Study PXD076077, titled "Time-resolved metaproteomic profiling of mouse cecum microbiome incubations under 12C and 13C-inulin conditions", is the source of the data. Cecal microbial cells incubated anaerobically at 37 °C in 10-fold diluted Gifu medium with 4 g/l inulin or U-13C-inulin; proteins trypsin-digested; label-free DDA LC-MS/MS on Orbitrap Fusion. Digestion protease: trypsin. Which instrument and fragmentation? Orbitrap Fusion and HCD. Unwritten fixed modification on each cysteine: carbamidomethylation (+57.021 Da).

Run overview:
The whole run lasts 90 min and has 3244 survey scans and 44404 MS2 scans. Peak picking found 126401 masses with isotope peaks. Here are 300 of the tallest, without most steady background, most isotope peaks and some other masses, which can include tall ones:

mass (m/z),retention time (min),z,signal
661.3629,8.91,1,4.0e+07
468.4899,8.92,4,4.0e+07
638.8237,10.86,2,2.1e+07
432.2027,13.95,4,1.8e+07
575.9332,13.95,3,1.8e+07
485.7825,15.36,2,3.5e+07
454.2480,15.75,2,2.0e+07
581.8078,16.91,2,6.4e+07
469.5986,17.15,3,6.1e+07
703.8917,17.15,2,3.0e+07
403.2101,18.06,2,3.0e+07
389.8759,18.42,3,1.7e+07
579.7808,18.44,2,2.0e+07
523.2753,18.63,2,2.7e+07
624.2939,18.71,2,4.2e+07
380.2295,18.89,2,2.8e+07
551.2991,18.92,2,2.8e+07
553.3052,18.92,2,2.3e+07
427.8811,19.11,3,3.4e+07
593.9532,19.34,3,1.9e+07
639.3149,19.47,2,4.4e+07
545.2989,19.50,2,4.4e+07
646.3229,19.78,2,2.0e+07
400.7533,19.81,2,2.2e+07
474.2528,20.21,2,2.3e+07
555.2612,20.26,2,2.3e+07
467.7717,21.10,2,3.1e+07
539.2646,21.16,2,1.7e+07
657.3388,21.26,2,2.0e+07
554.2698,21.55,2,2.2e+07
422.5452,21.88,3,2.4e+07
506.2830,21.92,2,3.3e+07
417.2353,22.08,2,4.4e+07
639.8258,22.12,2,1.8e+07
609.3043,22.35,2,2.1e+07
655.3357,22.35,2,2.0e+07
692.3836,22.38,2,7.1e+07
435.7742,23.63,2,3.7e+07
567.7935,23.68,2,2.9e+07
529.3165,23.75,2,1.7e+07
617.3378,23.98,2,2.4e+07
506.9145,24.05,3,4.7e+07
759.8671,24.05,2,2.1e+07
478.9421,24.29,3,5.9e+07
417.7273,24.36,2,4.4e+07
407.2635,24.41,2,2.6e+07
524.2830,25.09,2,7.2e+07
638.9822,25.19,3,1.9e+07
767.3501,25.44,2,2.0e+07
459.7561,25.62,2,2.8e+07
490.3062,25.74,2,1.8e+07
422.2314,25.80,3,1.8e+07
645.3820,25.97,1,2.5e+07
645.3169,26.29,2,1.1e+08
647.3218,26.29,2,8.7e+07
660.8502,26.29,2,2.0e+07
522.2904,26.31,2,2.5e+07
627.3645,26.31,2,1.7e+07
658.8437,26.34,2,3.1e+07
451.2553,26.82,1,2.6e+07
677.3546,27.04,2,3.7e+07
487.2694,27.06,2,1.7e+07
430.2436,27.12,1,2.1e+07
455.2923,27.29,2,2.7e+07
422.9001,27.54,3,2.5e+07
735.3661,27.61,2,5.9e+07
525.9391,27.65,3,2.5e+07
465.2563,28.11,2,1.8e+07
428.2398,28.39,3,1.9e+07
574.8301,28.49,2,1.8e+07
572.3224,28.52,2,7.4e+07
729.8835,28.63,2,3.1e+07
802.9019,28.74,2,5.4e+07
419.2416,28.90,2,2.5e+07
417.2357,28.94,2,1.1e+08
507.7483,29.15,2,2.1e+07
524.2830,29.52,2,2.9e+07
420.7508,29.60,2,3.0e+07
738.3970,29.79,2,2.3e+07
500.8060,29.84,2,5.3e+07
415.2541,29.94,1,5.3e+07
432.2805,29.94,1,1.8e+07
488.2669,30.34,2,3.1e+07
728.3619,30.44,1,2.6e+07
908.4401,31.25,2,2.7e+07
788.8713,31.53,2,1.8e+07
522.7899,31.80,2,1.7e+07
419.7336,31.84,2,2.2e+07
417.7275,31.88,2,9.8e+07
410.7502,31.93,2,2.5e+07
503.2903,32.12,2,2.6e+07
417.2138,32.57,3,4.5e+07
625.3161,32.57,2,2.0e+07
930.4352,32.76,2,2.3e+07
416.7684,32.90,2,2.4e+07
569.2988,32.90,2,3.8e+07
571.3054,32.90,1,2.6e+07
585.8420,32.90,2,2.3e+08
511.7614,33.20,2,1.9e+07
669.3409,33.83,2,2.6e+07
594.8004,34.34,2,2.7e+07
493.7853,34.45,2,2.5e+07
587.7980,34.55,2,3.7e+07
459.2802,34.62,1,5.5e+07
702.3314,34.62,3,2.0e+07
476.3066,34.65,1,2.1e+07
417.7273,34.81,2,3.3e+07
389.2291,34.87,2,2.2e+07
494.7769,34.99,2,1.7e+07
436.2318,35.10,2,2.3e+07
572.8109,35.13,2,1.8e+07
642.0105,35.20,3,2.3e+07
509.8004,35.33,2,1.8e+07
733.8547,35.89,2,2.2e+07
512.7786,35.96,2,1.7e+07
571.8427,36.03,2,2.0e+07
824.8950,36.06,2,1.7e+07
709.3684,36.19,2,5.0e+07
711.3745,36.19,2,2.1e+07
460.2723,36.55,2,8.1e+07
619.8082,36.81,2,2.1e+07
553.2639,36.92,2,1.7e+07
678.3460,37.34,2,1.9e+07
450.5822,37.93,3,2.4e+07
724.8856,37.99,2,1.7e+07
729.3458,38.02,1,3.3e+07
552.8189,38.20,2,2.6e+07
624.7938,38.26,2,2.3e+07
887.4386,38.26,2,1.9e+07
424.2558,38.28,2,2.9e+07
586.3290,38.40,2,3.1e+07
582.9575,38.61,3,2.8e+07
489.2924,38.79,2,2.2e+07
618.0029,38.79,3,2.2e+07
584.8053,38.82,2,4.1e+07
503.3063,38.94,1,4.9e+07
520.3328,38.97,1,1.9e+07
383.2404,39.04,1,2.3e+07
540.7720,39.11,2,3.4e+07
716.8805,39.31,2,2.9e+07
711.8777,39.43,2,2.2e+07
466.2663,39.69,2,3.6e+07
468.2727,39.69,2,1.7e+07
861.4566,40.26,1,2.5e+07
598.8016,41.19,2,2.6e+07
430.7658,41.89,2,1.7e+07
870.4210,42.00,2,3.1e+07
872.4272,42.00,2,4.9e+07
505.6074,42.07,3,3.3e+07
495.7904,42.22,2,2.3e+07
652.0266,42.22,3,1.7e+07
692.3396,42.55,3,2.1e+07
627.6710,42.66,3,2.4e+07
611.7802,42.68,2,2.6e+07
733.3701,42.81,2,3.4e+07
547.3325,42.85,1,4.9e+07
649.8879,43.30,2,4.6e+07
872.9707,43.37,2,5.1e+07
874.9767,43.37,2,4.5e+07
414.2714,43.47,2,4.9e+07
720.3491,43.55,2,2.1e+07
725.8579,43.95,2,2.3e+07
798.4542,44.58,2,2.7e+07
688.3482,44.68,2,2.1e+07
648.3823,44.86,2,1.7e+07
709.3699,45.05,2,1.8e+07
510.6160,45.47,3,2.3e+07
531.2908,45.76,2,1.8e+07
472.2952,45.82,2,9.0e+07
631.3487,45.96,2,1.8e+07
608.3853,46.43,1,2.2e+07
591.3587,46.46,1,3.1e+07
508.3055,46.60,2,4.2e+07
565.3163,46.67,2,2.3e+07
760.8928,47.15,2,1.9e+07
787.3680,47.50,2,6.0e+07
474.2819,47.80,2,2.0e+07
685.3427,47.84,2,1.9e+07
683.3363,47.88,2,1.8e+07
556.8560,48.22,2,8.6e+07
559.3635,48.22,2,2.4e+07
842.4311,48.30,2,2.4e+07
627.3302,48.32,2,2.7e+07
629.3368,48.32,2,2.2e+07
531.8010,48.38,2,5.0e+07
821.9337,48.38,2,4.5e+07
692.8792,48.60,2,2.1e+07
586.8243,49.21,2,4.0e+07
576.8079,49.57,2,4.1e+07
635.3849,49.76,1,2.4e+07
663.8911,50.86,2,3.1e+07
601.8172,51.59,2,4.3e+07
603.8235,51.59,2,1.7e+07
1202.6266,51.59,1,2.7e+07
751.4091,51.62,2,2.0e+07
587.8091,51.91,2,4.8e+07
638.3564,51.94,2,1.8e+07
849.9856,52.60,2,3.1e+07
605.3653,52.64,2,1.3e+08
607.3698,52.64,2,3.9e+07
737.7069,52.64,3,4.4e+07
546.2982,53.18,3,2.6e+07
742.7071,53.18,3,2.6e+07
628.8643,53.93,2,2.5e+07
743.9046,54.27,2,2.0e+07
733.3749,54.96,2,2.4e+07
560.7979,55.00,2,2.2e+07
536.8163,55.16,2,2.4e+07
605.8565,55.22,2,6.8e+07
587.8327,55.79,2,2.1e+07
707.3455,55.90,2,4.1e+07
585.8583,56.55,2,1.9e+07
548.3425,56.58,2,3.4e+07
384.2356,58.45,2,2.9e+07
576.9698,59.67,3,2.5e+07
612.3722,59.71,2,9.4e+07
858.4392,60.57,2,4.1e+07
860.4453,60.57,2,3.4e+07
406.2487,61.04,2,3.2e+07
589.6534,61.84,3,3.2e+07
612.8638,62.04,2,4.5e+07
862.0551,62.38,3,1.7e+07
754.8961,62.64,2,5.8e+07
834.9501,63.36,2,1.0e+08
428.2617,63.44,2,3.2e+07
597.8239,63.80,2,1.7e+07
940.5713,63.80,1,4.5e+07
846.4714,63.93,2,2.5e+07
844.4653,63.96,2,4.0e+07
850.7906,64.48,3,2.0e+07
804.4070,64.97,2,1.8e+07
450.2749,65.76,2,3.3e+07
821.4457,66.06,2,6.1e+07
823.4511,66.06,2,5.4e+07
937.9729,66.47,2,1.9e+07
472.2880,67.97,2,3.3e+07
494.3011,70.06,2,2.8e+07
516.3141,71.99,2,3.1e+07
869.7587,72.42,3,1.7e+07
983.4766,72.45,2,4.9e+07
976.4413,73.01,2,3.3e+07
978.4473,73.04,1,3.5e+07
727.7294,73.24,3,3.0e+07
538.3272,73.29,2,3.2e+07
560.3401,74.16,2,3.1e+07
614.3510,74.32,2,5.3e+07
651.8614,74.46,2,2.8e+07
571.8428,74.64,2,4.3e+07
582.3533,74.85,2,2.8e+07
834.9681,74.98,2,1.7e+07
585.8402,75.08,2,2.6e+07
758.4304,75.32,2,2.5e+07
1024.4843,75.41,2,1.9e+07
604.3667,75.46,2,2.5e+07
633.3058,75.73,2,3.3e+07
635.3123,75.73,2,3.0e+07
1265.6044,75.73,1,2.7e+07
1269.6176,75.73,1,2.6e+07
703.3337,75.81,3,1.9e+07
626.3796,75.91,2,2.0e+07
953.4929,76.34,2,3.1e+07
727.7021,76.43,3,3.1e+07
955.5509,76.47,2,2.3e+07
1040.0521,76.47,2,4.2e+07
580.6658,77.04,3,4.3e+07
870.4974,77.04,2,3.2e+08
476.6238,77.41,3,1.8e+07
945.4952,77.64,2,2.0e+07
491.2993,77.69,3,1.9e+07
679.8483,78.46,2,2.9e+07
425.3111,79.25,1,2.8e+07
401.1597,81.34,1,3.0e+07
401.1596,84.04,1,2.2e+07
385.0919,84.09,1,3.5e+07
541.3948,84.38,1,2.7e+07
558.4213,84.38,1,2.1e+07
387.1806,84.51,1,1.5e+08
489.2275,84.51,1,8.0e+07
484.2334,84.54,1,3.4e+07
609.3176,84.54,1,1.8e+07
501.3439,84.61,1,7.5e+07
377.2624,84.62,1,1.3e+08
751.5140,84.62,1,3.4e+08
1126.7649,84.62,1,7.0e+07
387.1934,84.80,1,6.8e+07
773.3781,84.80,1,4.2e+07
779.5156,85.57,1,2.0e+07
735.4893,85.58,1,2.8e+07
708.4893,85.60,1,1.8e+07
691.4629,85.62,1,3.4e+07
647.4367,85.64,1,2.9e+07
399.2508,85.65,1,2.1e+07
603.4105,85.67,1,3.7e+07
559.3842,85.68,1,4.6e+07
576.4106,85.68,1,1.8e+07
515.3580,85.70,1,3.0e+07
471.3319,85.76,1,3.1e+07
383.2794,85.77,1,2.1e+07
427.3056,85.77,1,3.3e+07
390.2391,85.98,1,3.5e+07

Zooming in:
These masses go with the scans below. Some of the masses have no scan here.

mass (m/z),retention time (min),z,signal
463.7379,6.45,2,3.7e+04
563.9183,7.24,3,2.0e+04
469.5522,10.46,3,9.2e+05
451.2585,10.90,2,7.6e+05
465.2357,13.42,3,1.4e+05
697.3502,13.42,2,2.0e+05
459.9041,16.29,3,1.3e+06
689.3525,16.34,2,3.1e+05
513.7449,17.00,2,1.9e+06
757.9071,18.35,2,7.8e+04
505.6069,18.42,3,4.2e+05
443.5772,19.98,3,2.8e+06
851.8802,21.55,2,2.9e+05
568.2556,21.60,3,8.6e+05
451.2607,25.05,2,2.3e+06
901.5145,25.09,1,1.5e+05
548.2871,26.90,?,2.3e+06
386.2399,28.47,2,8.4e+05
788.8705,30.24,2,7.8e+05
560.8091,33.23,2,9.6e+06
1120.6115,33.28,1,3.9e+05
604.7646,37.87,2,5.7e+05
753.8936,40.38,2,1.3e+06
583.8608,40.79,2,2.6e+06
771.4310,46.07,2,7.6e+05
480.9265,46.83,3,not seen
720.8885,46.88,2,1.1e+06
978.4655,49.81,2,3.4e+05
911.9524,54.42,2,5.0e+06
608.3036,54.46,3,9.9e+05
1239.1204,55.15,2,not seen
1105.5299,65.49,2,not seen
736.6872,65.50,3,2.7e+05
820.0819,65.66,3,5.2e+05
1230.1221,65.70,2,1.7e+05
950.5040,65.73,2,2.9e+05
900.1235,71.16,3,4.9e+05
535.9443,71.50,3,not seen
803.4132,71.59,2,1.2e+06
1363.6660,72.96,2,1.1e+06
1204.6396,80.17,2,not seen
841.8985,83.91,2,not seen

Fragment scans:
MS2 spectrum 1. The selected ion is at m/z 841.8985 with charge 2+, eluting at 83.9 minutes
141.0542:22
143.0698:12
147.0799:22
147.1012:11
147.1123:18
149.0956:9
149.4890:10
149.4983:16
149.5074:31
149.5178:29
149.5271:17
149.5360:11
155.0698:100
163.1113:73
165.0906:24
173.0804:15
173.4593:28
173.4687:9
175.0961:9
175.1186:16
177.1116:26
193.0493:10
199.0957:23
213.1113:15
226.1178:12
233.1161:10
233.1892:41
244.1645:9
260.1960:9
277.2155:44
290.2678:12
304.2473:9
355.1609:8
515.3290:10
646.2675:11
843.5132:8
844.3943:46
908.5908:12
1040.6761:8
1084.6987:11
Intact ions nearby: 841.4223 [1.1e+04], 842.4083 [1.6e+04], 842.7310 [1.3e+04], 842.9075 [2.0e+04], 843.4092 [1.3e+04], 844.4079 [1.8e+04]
Best match: unassigned

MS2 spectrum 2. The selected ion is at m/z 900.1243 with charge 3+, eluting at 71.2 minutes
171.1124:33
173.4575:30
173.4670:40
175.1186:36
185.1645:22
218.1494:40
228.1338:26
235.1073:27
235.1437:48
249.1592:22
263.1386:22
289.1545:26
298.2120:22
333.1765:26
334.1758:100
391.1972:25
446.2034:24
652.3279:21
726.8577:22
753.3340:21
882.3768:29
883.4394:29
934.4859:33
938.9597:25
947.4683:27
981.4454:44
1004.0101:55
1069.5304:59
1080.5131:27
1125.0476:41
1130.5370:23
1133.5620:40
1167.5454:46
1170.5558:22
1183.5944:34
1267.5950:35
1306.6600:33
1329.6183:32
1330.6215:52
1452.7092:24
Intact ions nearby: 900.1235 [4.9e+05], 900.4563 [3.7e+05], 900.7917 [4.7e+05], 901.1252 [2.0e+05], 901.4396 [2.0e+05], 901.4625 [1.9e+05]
Best match: VAYVQMLQSQGLLHDTYVYGVDAK (99%)
What each peak is: 171.1124 [b2]; 218.1494 [y2]; 228.1338 [VQ internal]; 235.1073 [AY internal]; 235.1437 [YV-CO internal]; 263.1386 [YV internal]; 333.1765 [y3]; 334.1758 [b3]; 391.1972 [YVQ internal]; 652.3279 [y6]; 883.4394 [y16++]; 938.9597 [y17-NH3++]; 947.4683 [y17++]; 1004.0101 [y18++]; 1069.5304 [y19++]; 1125.0476 [b20-H2O++]; 1130.5370 [y10]; 1133.5620 [y20++]; 1183.5944 [b21++]; 1267.5950 [y11]

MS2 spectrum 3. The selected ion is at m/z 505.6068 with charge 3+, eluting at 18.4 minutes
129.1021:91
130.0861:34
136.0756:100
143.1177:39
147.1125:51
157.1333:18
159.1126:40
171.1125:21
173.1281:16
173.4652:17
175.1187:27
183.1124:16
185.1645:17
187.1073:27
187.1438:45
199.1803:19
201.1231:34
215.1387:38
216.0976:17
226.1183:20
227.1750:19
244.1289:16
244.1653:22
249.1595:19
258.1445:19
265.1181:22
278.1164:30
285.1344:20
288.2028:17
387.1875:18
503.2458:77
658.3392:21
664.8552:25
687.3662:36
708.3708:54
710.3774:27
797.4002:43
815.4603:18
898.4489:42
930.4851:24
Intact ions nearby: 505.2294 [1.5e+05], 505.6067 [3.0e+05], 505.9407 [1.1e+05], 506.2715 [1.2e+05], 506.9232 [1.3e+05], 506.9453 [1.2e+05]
Best match: VSGLEVDKPENTVK (99%)
What each peak is: 129.1021 [y1-H2O]; 130.0861 [y1-NH3]; 147.1125 [y1]; 159.1126 [a2]; 187.1073 [b2]; 226.1183 [b3-H2O]; 244.1289 [b3]; 258.1445 [SGL internal]; 387.1875 [SGLE internal]; 664.8552 [y12++]; 687.3662 [y6]; 708.3708 [y13++]; 815.4603 [y7]; 930.4851 [y8]

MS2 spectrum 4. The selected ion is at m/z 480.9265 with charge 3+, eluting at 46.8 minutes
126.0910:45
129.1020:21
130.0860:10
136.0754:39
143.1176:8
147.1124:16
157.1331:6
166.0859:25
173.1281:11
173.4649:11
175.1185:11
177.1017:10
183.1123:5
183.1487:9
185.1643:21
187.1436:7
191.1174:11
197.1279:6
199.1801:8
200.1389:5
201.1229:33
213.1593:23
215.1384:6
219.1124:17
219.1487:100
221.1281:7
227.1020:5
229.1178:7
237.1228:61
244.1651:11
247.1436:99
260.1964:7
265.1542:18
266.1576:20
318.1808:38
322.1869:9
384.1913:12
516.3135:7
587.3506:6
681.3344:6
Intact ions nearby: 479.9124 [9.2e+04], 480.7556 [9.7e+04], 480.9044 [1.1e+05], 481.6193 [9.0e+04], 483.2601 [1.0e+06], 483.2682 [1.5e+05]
Best match: DIPETVAQAGAAAVK (90%)
What each peak is: 129.1020 [y1-H2O]; 130.0860 [y1-NH3]; 147.1124 [y1]; 201.1229 [a2]; 229.1178 [b2]; 516.3135 [y6]; 587.3506 [y7]

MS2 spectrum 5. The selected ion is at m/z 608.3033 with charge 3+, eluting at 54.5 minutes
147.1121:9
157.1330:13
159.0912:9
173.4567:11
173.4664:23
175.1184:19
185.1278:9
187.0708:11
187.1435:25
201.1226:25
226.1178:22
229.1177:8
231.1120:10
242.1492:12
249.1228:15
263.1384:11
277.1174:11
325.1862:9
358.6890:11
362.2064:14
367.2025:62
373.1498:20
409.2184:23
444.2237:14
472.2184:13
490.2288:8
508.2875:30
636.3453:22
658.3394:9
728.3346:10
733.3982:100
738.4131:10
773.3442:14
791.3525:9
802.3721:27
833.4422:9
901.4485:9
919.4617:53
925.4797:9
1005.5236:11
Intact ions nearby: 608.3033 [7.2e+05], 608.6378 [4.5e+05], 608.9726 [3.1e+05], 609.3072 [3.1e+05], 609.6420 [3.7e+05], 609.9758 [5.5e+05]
Best match: EFNVEATIGEPQVAYR (99%)
What each peak is: 175.1184 [y1]; 187.0708 [GE internal]; 201.1226 [VE-CO internal]; 226.1178 [PQ internal]; 229.1177 [VE internal]; 249.1228 [a2]; 277.1174 [b2]; 325.1862 [PQV internal]; 358.6890 [y6-NH3++]; 367.2025 [y6++]; 373.1498 [b3-H2O]; 409.2184 [y3]; 472.2184 [b4-H2O]; 490.2288 [b4]; 508.2875 [y4]; 636.3453 [y5]; 658.3394 [y12-H2O++]; 733.3982 [y6]; 773.3442 [b7-H2O]; 791.3525 [b7]; 901.4485 [y8-H2O]; 919.4617 [y8]

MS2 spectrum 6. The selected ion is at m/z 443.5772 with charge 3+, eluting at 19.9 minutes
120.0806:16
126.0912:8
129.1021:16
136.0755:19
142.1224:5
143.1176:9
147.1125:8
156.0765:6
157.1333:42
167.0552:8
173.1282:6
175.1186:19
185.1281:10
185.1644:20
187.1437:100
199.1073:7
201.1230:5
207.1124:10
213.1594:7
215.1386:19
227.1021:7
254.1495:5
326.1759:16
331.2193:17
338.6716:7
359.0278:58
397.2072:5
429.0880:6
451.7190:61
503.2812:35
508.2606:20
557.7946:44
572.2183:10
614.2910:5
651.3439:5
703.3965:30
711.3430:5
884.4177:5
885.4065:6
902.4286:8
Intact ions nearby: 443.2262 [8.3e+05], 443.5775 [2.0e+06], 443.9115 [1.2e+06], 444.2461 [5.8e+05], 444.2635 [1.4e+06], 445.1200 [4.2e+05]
Best match: TIVLPETEDRR (99%)
What each peak is: 175.1186 [y1]; 185.1644 [IV-CO internal]; 187.1437 [a2]; 199.1073 [PE-CO internal]; 213.1594 [IV internal]; 215.1386 [b2]; 227.1021 [PE internal]; 331.2193 [y2]; 338.6716 [y5++]; 451.7190 [y7++]; 508.2606 [y8++]; 557.7946 [y9++]; 572.2183 [PETED internal]; 884.4177 [y7-H2O]; 885.4065 [y7-NH3]; 902.4286 [y7]

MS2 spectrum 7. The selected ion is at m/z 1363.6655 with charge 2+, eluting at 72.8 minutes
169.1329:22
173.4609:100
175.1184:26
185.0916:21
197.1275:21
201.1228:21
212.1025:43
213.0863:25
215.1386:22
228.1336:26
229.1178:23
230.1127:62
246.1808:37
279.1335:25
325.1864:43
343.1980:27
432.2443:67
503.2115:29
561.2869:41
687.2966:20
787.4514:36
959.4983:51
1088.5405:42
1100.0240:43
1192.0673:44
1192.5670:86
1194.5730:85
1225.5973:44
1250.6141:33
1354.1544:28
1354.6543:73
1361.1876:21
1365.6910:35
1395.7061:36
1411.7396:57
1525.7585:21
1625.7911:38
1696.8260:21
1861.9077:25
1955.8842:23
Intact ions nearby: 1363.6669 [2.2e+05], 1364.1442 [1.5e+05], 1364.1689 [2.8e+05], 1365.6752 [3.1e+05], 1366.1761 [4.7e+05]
Best match: QTLPSPFEEATEGLHEGDIIEGEVK via the M+1 peak (99%)
What each peak is: 185.0916 [PS internal]; 197.1275 [TL-H2O internal]; 201.1228 [DI-CO internal]; 212.1025 [b2-H2O]; 213.0863 [b2-NH3]; 215.1386 [TL internal]; 229.1178 [DI internal]; 230.1127 [b2]; 246.1808 [y2]; 325.1864 [b3-H2O]; 343.1980 [b3]; 432.2443 [y4]; 503.2115 [PFEE internal]; 561.2869 [y5]; 687.2966 [PSPFEE internal]; 787.4514 [y7]; 959.4983 [y9]; 1088.5405 [y10]; 1100.0240 [y20++]; 1192.0673 [y22++]; 1192.5670 [y22++ iso1]; 1225.5973 [y11]; 1354.1544 [p-H2O++]; 1354.6543 [p-NH3++]; 1395.7061 [y13]; 1625.7911 [y15]; 1696.8260 [y16]

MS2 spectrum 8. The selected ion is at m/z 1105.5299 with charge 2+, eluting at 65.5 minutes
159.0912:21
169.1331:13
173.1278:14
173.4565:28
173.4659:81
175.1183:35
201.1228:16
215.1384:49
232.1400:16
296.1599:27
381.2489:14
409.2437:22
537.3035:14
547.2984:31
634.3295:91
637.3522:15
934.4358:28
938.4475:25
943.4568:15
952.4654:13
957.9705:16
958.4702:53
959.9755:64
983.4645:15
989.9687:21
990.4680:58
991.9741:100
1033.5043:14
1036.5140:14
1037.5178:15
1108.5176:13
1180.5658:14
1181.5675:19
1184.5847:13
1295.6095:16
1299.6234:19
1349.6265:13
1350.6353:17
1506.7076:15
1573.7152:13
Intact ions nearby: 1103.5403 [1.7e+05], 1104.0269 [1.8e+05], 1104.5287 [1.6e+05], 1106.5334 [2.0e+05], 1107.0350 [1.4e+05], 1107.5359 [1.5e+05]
Best match: IDPPTLQM(+15.99)DFVANDSPFAGR via the M+3 peak (99%)
What each peak is: 175.1183 [y1]; 201.1228 [a2]; 232.1400 [y2]; 296.1599 [PPT internal]; 409.2437 [PPTL internal]; 537.3035 [PPTLQ internal]; 547.2984 [y5]; 634.3295 [y6]; 637.3522 [b6]; 934.4358 [y9]; 957.9705 [y18-CH4SO++]; 958.4702 [y18-CH4SO++ iso1]; 989.9687 [y18++]; 990.4680 [y18++ iso1]; 1033.5043 [y10]; 1180.5658 [y11]; 1181.5675 [y11 iso1]; 1295.6095 [y12]; 1573.7152 [b14]

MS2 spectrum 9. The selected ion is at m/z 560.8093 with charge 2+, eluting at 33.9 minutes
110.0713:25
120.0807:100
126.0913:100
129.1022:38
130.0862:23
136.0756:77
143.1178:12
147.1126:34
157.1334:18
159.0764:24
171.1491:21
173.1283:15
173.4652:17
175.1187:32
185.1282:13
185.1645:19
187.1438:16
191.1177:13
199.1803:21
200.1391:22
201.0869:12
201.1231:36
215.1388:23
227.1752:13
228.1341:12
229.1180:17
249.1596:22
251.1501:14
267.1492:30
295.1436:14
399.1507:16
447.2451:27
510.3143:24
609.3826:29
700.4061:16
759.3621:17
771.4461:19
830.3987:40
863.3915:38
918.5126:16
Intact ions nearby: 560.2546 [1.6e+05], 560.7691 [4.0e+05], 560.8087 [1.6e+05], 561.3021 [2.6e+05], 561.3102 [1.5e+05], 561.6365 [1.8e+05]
Best match: (-17.03)-QTDAIVHVVR (90%)
What each peak is: 110.0713 [Imm-H]; 175.1187 [y1]; 399.1507 [b4]; 510.3143 [y4]; 609.3826 [y5]; 830.3987 [b8-NH3]

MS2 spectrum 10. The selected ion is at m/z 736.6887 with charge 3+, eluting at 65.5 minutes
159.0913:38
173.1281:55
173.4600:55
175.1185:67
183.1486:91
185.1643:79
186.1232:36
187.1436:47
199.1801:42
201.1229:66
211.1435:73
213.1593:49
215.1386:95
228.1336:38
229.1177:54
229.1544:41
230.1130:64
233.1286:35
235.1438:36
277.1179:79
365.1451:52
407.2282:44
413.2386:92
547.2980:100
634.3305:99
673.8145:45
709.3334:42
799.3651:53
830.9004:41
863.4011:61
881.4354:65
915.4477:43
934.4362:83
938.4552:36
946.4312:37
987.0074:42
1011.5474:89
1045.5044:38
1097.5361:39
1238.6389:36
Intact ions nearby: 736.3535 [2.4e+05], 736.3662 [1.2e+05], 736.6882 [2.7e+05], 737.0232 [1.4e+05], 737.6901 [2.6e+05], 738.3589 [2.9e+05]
Best match: IDPPTLQM(+15.99)DFVANDSPFAGR via the M+1 peak (90%)
What each peak is: 175.1185 [y1]; 201.1229 [a2]; 229.1177 [b2]; 547.2980 [y5]; 634.3305 [y6]; 863.4011 [y8]; 934.4362 [y9]

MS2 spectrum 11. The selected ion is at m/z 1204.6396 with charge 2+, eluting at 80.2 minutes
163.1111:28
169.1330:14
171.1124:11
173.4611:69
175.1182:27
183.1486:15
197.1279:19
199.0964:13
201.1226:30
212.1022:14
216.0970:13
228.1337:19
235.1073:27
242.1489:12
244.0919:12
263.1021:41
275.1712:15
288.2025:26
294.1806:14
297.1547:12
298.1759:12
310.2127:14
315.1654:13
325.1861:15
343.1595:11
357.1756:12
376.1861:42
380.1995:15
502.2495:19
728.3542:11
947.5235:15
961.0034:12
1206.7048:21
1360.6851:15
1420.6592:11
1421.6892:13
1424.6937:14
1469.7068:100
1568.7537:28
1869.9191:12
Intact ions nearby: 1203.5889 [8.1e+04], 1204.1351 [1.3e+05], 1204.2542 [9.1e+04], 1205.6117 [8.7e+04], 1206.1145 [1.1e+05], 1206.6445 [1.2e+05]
Best match: none found

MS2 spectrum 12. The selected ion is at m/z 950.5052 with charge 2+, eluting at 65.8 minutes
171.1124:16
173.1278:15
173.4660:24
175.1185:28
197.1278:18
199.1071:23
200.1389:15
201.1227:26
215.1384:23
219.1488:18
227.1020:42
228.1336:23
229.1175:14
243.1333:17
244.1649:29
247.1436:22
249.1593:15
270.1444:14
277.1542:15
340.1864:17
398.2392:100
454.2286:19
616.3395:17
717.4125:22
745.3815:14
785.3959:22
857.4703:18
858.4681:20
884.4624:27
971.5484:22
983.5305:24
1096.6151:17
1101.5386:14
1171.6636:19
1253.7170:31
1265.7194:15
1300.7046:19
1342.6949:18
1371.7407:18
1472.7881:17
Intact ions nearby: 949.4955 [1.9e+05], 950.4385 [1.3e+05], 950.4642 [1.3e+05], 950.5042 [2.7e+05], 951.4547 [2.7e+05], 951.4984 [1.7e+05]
Best match: TPAGTTAETVLLEGADVVR (99%)
What each peak is: 171.1124 [a2]; 175.1185 [y1]; 199.1071 [b2]; 270.1444 [b3]; 616.3395 [y6]; 745.3815 [y7]; 858.4681 [y8]; 971.5484 [y9]; 1171.6636 [y11]; 1300.7046 [y12]; 1371.7407 [y13]; 1472.7881 [y14]

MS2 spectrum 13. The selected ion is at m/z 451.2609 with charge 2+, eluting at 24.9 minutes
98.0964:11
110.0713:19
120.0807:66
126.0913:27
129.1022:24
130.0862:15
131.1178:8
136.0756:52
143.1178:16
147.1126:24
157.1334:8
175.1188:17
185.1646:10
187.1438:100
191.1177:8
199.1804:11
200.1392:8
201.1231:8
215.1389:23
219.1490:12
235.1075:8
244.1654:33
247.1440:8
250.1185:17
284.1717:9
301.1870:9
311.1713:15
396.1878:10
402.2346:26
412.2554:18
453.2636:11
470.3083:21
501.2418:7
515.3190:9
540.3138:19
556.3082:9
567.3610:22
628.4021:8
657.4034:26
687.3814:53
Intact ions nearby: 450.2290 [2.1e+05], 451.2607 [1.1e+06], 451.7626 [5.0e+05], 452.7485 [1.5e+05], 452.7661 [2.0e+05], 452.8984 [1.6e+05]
Best match: TLFGAPAPK (99%)
What each peak is: 120.0807 [Imm-F]; 129.1022 [y1-H2O]; 130.0862 [y1-NH3]; 147.1126 [y1]; 187.1438 [a2]; 215.1389 [b2]; 244.1654 [y2]; 412.2554 [y4]; 540.3138 [y6]; 687.3814 [y7]

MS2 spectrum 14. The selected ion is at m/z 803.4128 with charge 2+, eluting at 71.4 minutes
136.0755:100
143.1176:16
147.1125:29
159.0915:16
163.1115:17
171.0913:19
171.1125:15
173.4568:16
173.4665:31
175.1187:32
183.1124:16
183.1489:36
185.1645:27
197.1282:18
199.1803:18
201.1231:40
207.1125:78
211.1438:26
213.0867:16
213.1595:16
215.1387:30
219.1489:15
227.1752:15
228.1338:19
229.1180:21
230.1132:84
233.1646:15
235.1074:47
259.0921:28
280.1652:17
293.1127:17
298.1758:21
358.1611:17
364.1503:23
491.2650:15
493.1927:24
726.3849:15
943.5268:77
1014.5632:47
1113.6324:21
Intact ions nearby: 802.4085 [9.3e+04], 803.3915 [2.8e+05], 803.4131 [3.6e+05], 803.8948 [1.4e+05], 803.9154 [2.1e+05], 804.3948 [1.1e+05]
Best match: AYEEVAPILEAMAAK (99%)
What each peak is: 136.0755 [Imm-Y]; 143.1176 [VA-CO internal]; 147.1125 [y1]; 171.1125 [VA internal]; 183.1489 [PI-CO internal]; 199.1803 [IL-CO internal]; 201.1231 [y2-NH3]; 207.1125 [a2]; 211.1438 [PI internal]; 227.1752 [IL internal]; 229.1180 [EV internal]; 235.1074 [b2]; 259.0921 [EE internal]; 293.1127 [YE internal]; 358.1611 [EEV internal]; 364.1503 [b3]; 491.2650 [y5]; 493.1927 [b4]; 943.5268 [y9]; 1014.5632 [y10]; 1113.6324 [y11]

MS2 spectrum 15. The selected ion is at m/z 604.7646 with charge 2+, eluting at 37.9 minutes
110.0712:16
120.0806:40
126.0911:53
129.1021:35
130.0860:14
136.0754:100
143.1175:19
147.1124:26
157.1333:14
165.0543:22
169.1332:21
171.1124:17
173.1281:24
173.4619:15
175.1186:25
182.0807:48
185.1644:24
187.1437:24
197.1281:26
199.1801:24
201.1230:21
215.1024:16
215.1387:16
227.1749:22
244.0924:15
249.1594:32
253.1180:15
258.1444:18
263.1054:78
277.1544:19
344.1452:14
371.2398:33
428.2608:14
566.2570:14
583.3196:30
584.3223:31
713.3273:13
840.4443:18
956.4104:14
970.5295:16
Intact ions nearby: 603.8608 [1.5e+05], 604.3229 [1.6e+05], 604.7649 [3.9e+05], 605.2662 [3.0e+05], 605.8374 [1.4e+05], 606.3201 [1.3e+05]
Best match: EHGLEFDQAY (70%)
What each peak is: 110.0712 [Imm-H]; 120.0806 [Imm-F]; 136.0754 [Imm-Y]; 182.0807 [y1]; 253.1180 [y2]; 566.2570 [b5]; 713.3273 [b6]; 956.4104 [b8]

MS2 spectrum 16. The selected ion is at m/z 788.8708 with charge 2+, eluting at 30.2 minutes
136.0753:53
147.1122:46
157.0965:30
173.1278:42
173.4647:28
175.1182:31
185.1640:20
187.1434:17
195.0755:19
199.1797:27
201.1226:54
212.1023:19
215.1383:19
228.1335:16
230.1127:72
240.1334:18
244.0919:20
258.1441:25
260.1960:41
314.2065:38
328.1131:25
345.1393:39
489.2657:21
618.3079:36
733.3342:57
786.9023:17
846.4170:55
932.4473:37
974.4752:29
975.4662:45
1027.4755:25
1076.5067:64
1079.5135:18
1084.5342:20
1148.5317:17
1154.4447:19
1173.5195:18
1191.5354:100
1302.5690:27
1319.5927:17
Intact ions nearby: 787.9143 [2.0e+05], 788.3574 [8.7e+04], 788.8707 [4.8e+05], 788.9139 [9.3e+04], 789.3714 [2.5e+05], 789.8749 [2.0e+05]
Best match: GVTQDTELDENDLK (99%)
What each peak is: 147.1122 [y1]; 157.0965 [b2]; 173.1278 [VT-CO internal]; 201.1226 [VT internal]; 212.1023 [TQ-H2O internal]; 230.1127 [TQ internal]; 240.1334 [b3-H2O]; 244.0919 [QD internal]; 258.1441 [b3]; 260.1960 [y2]; 345.1393 [TQD internal]; 489.2657 [y4]; 618.3079 [y5]; 733.3342 [y6]; 846.4170 [y7]; 975.4662 [y8]; 1076.5067 [y9]; 1173.5195 [y10-H2O]; 1191.5354 [y10]; 1302.5690 [y11-NH3]; 1319.5927 [y11]

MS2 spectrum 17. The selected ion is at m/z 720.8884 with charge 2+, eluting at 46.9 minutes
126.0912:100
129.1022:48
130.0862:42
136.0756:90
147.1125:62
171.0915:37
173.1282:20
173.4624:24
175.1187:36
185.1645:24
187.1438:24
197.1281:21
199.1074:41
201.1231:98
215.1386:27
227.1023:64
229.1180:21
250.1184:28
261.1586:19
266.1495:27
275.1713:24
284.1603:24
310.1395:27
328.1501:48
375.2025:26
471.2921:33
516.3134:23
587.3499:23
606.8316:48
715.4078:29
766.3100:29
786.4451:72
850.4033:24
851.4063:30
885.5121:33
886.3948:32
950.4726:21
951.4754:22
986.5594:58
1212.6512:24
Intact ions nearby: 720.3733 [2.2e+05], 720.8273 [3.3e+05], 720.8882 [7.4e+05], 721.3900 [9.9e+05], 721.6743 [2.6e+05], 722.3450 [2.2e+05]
Same neutral mass as scan 4, at another charge and at about the same time. The peaks in common include scan 4's b2, y1, y6 and y7.
Best match: DIPETVAQAGAAAVK (99%)
What each peak is: 129.1022 [y1-H2O]; 130.0862 [y1-NH3]; 147.1125 [y1]; 201.1231 [a2]; 229.1180 [b2]; 310.1395 [PET-H2O internal]; 328.1501 [PET internal]; 516.3134 [y6]; 587.3499 [y7]; 606.8316 [y13++]; 715.4078 [y8]; 786.4451 [y9]; 885.5121 [y10]; 986.5594 [y11]; 1212.6512 [y13]

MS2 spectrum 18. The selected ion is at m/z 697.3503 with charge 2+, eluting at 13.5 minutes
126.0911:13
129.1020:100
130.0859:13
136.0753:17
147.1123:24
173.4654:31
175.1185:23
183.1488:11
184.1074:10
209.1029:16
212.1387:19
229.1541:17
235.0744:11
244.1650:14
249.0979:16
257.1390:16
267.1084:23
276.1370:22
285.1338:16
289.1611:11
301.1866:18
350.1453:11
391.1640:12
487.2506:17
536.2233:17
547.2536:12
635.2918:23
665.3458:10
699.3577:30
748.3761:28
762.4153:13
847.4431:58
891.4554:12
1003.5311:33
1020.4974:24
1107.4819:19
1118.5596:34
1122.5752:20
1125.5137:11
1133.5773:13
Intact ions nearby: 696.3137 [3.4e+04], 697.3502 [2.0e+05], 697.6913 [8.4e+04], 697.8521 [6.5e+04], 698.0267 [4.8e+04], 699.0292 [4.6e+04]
Best match: M(+15.99)KDGVVIVNCSR (99%)
What each peak is: 175.1185 [y1]; 212.1387 [b2-CH4SO]; 276.1370 [b2]; 391.1640 [b3]; 536.2233 [y4]; 547.2536 [b5]; 635.2918 [y5]; 665.3458 [p-CH4SO++]; 748.3761 [y6]; 847.4431 [y7]; 1003.5311 [y9]; 1118.5596 [y10]

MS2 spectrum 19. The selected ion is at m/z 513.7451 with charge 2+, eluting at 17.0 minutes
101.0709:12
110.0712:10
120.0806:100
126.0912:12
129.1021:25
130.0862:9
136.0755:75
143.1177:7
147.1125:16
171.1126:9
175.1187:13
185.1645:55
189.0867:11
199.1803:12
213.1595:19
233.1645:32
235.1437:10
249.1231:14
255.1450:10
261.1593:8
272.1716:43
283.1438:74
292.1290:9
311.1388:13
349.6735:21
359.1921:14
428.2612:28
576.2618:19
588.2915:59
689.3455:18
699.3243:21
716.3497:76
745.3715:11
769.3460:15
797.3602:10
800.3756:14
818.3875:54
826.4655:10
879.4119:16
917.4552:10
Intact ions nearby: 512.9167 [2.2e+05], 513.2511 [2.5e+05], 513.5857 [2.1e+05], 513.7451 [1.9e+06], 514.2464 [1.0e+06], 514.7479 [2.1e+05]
Best match: FYQCGVPR (99%)
What each peak is: 101.0709 [Imm-Q]; 120.0806 [Imm-F]; 136.0755 [Imm-Y]; 175.1187 [y1]; 255.1450 [y2-NH3]; 272.1716 [y2]; 283.1438 [a2]; 292.1290 [YQ internal]; 311.1388 [b2]; 428.2612 [y4]; 588.2915 [y5]; 699.3243 [y6-NH3]; 716.3497 [y6]; 879.4119 [y7]

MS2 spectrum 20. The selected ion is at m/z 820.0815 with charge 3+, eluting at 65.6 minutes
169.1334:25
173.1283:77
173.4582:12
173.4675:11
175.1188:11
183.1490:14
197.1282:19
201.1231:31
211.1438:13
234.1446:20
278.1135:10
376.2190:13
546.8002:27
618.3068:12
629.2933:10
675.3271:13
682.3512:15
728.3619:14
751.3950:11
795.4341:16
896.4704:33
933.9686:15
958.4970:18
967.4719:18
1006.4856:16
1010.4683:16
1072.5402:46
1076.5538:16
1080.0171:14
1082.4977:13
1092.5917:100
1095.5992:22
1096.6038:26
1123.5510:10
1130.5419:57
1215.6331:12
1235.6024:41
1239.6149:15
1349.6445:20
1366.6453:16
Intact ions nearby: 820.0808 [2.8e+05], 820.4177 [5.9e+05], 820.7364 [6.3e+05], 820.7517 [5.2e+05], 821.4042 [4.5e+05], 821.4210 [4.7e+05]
Best match: TTAASHILYNYMPVYDATVISK (90%)
What each peak is: 169.1334 [PV-CO internal]; 173.1283 [TV-CO internal]; 197.1282 [PV internal]; 201.1231 [TV internal]; 234.1446 [y2]; 278.1135 [YN internal]; 546.8002 [y10++]; 618.3068 [b11++]; 682.3512 [b7]; 795.4341 [b8]; 896.4704 [y8]; 958.4970 [b9]; 1072.5402 [b10]; 1092.5917 [y10]; 1235.6024 [b11]; 1366.6453 [b12]

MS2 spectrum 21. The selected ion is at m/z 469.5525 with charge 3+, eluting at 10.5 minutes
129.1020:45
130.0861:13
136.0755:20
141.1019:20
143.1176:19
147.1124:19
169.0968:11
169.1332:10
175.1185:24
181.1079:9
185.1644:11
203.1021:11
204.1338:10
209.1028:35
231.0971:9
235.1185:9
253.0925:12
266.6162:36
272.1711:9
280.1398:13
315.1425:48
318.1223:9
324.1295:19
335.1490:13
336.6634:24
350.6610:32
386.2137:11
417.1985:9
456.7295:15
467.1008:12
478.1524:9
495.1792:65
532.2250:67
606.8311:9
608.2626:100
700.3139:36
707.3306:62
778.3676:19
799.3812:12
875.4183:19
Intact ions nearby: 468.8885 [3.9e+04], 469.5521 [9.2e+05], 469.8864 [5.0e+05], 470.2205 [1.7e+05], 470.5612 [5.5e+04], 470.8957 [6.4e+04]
Best match: AHAHDPAVLCCR (99%)
What each peak is: 141.1019 [PA-CO internal]; 169.0968 [PA internal]; 175.1185 [y1]; 181.1079 [a2]; 209.1028 [b2]; 253.0925 [HD internal]; 266.6162 [b5++]; 280.1398 [b3]; 315.1425 [b6++]; 318.1223 [y2-NH3]; 324.1295 [AHD internal]; 335.1490 [y2]; 350.6610 [b7++]; 417.1985 [b4]; 478.1524 [y3-NH3]; 495.1792 [y3]; 532.2250 [b5]; 608.2626 [y4]; 700.3139 [b7]; 707.3306 [y5]; 778.3676 [y6]; 799.3812 [b8]; 875.4183 [y7]

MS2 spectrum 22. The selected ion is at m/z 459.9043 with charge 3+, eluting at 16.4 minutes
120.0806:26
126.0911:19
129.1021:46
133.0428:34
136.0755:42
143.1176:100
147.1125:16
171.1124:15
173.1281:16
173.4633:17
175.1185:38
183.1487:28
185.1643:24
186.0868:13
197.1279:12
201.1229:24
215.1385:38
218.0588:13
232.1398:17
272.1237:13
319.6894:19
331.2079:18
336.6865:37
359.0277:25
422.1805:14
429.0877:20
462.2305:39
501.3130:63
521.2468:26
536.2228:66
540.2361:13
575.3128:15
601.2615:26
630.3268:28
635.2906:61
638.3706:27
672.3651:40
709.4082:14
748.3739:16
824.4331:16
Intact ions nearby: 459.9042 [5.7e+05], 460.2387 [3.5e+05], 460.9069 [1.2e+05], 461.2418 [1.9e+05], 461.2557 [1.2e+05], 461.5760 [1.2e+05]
Relative to scan 18, this peptide measures about 15.99 Da lighter. Recurring here: that scan's y1, y4, y5 and y6.
Best match: MKDGVVIVNCSR (90%)
What each peak is: 133.0428 [Imm-C(cam)]; 175.1185 [y1]; 422.1805 [y3]; 536.2228 [y4]; 630.3268 [b6]; 635.2906 [y5]; 748.3739 [y6]

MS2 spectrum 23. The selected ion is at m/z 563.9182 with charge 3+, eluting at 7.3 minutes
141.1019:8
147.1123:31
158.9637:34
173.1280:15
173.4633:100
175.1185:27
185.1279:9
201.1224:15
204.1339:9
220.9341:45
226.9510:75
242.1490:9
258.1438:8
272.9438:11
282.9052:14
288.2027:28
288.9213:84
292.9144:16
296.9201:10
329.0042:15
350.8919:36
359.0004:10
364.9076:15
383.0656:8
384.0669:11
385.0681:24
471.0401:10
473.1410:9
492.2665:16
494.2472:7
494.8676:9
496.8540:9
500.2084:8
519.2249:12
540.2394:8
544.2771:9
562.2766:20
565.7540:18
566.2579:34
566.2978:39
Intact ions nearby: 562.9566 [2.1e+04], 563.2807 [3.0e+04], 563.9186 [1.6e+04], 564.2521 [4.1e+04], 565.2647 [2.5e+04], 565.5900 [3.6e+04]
Best match: no confident match

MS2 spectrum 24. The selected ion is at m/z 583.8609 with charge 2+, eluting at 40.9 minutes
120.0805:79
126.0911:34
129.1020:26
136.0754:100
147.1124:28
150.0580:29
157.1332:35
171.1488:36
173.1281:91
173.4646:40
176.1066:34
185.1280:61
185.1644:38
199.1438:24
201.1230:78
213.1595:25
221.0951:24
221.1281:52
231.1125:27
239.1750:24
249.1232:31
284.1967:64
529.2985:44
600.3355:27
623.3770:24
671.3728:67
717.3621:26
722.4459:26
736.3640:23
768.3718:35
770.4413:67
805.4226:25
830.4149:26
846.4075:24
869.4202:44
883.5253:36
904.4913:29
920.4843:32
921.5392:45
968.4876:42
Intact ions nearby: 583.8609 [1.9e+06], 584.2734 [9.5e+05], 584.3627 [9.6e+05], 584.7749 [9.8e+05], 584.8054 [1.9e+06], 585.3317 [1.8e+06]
Best match: LAVLVAAPEGVK (99%)
What each peak is: 129.1020 [y1-H2O]; 147.1124 [y1]; 157.1332 [a2]; 185.1280 [b2]; 284.1967 [b3]; 529.2985 [y5]; 600.3355 [y6]; 671.3728 [y7]; 770.4413 [y8]; 883.5253 [y9]; 921.5392 [b10]

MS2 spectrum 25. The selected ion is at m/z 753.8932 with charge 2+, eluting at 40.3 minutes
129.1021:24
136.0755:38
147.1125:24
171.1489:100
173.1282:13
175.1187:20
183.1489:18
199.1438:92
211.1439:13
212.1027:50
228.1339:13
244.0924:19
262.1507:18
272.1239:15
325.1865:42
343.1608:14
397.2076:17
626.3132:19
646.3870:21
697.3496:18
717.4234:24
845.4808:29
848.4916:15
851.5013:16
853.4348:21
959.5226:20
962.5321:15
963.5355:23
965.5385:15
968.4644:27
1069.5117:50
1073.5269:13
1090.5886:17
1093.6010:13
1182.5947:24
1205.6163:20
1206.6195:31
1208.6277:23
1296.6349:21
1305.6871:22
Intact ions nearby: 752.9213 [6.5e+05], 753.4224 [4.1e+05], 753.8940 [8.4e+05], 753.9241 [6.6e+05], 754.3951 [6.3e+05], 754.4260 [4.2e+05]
Best match: LPNLTDVQTQSYK (99%)
What each peak is: 129.1021 [y1-H2O]; 136.0755 [Imm-Y]; 147.1125 [y1]; 183.1489 [a2]; 211.1439 [b2]; 325.1865 [b3]; 343.1608 [DVQ internal]; 397.2076 [y3]; 626.3132 [y5]; 697.3496 [y12++]; 853.4348 [y7]; 968.4644 [y8]; 1069.5117 [y9]; 1182.5947 [y10]; 1296.6349 [y11]

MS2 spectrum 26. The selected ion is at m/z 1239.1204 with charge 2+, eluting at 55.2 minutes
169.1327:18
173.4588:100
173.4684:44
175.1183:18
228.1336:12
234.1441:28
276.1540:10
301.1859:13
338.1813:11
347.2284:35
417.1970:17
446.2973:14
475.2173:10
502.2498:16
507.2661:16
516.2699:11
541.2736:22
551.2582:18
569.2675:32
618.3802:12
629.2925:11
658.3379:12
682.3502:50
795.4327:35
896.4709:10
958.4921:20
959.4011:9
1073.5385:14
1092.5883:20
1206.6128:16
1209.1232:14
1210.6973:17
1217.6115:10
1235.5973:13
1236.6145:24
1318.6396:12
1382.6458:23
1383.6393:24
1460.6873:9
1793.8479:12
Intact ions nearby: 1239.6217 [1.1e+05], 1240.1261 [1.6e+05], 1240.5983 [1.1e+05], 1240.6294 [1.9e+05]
Best match: TTAASHILYNYM(+15.99)PVYDATVISK via the M+3 peak (98%)
What each peak is: 234.1441 [y2]; 338.1813 [SHI internal]; 347.2284 [y3]; 446.2973 [y4]; 475.2173 [PVYD internal]; 541.2736 [a6]; 551.2582 [b6-H2O]; 569.2675 [b6]; 618.3802 [y6]; 682.3502 [b7]; 795.4327 [b8]; 896.4709 [y8]; 958.4921 [b9]; 1092.5883 [y10]; 1235.5973 [b11]; 1318.6396 [b12-CH4SO]; 1382.6458 [b12]; 1383.6393 [b12 iso1]

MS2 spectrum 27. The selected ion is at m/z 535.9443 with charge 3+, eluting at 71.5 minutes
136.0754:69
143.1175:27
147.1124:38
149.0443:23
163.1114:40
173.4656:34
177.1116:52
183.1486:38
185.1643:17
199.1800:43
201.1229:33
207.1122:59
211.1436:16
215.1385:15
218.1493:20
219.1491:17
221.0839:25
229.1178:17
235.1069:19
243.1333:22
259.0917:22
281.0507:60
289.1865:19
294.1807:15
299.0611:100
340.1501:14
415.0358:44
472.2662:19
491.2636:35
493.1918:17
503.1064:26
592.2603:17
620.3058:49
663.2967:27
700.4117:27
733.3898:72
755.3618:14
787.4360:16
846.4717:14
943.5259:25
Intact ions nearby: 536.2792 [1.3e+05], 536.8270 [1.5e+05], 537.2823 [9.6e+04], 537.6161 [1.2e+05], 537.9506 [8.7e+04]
Same neutral mass as scan 14, in a different charge state and at about the same time. Shared peaks include scan 14's b2, b4, y1, y5 and y9.
Best match: AYEEVAPILEAMAAK (99%)
What each peak is: 136.0754 [Imm-Y]; 147.1124 [y1]; 183.1486 [PI-CO internal]; 201.1229 [y2-NH3]; 207.1122 [a2]; 211.1436 [PI internal]; 215.1385 [LE-CO internal]; 218.1493 [y2]; 229.1178 [EV internal]; 235.1069 [b2]; 243.1333 [LE internal]; 259.0917 [EE internal]; 289.1865 [y3]; 472.2662 [y9++]; 491.2636 [y5]; 493.1918 [b4]; 592.2603 [b5]; 620.3058 [y6]; 663.2967 [b6]; 733.3898 [y7]; 846.4717 [y8]; 943.5259 [y9]

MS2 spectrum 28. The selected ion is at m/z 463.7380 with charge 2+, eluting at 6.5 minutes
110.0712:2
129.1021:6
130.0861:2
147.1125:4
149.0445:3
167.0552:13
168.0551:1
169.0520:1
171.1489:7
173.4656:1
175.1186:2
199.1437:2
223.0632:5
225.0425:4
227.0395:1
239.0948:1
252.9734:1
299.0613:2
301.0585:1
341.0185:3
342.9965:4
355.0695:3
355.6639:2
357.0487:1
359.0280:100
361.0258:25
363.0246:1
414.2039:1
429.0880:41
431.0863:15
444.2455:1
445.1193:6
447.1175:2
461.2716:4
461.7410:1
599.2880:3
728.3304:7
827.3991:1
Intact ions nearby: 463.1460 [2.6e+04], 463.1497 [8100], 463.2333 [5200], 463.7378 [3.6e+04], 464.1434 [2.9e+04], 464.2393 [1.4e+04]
Best match: VVEGTHER (90%)
What each peak is: 110.0712 [Imm-H]; 171.1489 [a2]; 175.1186 [y1]; 199.1437 [b2]; 355.6639 [y6-H2O++]; 414.2039 [y7++]; 599.2880 [y5]; 728.3304 [y6]; 827.3991 [y7]

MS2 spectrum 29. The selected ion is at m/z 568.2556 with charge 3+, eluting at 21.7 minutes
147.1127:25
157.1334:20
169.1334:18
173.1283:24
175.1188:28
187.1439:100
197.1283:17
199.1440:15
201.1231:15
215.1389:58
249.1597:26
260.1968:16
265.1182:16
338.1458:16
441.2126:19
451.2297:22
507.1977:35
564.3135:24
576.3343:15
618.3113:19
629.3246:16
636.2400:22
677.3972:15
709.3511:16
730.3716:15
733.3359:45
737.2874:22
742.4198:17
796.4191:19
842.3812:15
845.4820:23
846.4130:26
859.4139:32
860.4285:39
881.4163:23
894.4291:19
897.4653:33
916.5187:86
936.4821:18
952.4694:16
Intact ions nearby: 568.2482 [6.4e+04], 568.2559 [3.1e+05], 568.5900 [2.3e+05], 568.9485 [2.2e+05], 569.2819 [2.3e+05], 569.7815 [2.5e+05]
Best match: AEHIILECTECGDR (99%)
What each peak is: 175.1188 [y1]; 338.1458 [b3]; 451.2297 [b4]; 507.1977 [y4]; 564.3135 [b5]; 636.2400 [y5]; 677.3972 [b6]; 737.2874 [y6]

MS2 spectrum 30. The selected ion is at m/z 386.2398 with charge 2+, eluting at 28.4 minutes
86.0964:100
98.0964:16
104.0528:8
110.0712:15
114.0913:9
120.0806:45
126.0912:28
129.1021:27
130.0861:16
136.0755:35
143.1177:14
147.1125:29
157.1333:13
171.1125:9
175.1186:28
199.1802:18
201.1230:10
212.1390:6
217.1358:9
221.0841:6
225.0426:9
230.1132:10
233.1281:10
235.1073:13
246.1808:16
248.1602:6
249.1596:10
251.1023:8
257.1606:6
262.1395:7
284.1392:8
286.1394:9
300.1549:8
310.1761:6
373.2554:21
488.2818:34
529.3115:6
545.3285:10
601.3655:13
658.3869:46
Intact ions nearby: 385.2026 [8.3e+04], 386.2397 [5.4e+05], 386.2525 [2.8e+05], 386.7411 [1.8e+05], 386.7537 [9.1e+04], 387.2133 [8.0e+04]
Best match: LGEVVVR (75%); else LGLNVQK (5%)
What each peak is (best match): 86.0964 [Imm-L/I]; 143.1177 [a2]; 171.1125 [b2]; 175.1186 [y1]; 257.1606 [y2-NH3]; 286.1394 [GEV internal]; 300.1549 [b3]; 373.2554 [y3]; 601.3655 [y5]; 658.3869 [y6]

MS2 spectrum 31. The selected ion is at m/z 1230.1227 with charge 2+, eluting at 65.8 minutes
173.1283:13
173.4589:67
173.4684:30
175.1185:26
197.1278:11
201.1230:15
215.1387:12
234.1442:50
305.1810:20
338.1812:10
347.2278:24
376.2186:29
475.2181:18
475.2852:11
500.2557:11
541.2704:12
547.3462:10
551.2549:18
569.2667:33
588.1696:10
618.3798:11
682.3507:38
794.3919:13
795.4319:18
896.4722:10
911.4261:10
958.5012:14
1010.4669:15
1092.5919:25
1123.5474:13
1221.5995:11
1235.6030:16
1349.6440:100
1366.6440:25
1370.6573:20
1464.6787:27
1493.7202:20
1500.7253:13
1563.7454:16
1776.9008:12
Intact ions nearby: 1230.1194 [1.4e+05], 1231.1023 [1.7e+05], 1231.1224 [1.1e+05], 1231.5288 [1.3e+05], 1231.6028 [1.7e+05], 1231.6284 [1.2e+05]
Best match: TTAASHILYNYMPVYDATVISK via the M+1 peak (99%)
What each peak is: 173.1283 [TV-CO internal]; 197.1278 [PV internal]; 201.1230 [TV internal]; 234.1442 [y2]; 338.1812 [SHI internal]; 347.2278 [y3]; 475.2181 [PVYD internal]; 541.2704 [a6]; 547.3462 [y5]; 551.2549 [b6-H2O]; 569.2667 [b6]; 618.3798 [y6]; 682.3507 [b7]; 795.4319 [b8]; 896.4722 [y8]; 958.5012 [b9]; 1092.5919 [y10]; 1235.6030 [b11]; 1366.6440 [b12]; 1500.7253 [y13]; 1776.9008 [y15]

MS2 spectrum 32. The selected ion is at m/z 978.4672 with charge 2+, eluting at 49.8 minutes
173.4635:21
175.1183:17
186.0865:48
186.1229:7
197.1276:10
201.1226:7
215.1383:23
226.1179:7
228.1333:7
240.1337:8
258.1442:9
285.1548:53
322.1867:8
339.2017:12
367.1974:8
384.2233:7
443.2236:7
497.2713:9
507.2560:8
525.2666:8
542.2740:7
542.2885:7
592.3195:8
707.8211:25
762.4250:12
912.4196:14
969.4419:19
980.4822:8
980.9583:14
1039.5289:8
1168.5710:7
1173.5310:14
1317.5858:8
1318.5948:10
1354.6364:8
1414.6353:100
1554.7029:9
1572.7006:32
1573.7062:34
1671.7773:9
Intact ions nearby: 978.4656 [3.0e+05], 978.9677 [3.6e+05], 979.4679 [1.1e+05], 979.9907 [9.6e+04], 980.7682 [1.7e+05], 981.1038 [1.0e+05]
Best match: ANVVGTPGSGFGPSGEGYFR (99%)
What each peak is: 175.1183 [y1]; 186.0865 [b2]; 240.1337 [VGT-H2O internal]; 258.1442 [VGT internal]; 285.1548 [b3]; 322.1867 [y2]; 367.1974 [b4-NH3]; 384.2233 [b4]; 525.2666 [b6-NH3]; 542.2740 [y4]; 542.2885 [b6]; 707.8211 [y14++]; 912.4196 [y8]; 969.4419 [y9]; 1173.5310 [y11]; 1317.5858 [y13]; 1318.5948 [y13 iso1]; 1554.7029 [y16-H2O]; 1572.7006 [y16]; 1573.7062 [y16 iso1]; 1671.7773 [y17]

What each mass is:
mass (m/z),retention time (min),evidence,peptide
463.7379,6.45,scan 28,VVEGTHER
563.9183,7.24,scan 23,unknown
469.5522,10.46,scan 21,AHAHDPAVLCCR
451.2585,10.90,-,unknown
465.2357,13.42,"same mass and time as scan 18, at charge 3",M(+15.99)KDGVVIVNCSR
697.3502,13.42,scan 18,M(+15.99)KDGVVIVNCSR
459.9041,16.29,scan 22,MKDGVVIVNCSR
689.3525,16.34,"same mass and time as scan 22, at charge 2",MKDGVVIVNCSR
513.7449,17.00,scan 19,FYQCGVPR
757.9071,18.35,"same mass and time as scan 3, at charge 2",VSGLEVDKPENTVK
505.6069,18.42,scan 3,VSGLEVDKPENTVK
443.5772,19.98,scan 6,TIVLPETEDRR
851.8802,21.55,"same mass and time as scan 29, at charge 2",AEHIILECTECGDR
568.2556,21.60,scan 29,AEHIILECTECGDR
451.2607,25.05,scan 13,TLFGAPAPK
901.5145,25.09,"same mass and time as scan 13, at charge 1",TLFGAPAPK
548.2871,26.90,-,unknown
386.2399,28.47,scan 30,LGEVVVR (uncertain)
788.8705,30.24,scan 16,GVTQDTELDENDLK
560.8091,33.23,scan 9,(-17.03)-QTDAIVHVVR
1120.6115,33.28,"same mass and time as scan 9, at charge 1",(-17.03)-QTDAIVHVVR
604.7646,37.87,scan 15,EHGLEFDQAY (uncertain)
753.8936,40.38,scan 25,LPNLTDVQTQSYK
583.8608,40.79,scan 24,LAVLVAAPEGVK
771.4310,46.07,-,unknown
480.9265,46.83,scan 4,DIPETVAQAGAAAVK
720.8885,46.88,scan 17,DIPETVAQAGAAAVK
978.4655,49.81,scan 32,ANVVGTPGSGFGPSGEGYFR
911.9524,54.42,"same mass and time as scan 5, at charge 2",EFNVEATIGEPQVAYR
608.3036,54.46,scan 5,EFNVEATIGEPQVAYR
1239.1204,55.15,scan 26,TTAASHILYNYM(+15.99)PVYDATVISK via the M+3 peak
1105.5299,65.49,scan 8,IDPPTLQM(+15.99)DFVANDSPFAGR via the M+3 peak
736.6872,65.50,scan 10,IDPPTLQM(+15.99)DFVANDSPFAGR via the M+1 peak
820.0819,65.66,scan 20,TTAASHILYNYMPVYDATVISK
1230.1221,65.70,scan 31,TTAASHILYNYMPVYDATVISK via the M+1 peak
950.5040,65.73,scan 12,TPAGTTAETVLLEGADVVR
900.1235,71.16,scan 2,VAYVQMLQSQGLLHDTYVYGVDAK
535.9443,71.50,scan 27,AYEEVAPILEAMAAK
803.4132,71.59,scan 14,AYEEVAPILEAMAAK
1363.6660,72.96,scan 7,QTLPSPFEEATEGLHEGDIIEGEVK via the M+1 peak
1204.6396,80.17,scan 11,unknown
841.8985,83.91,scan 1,unknown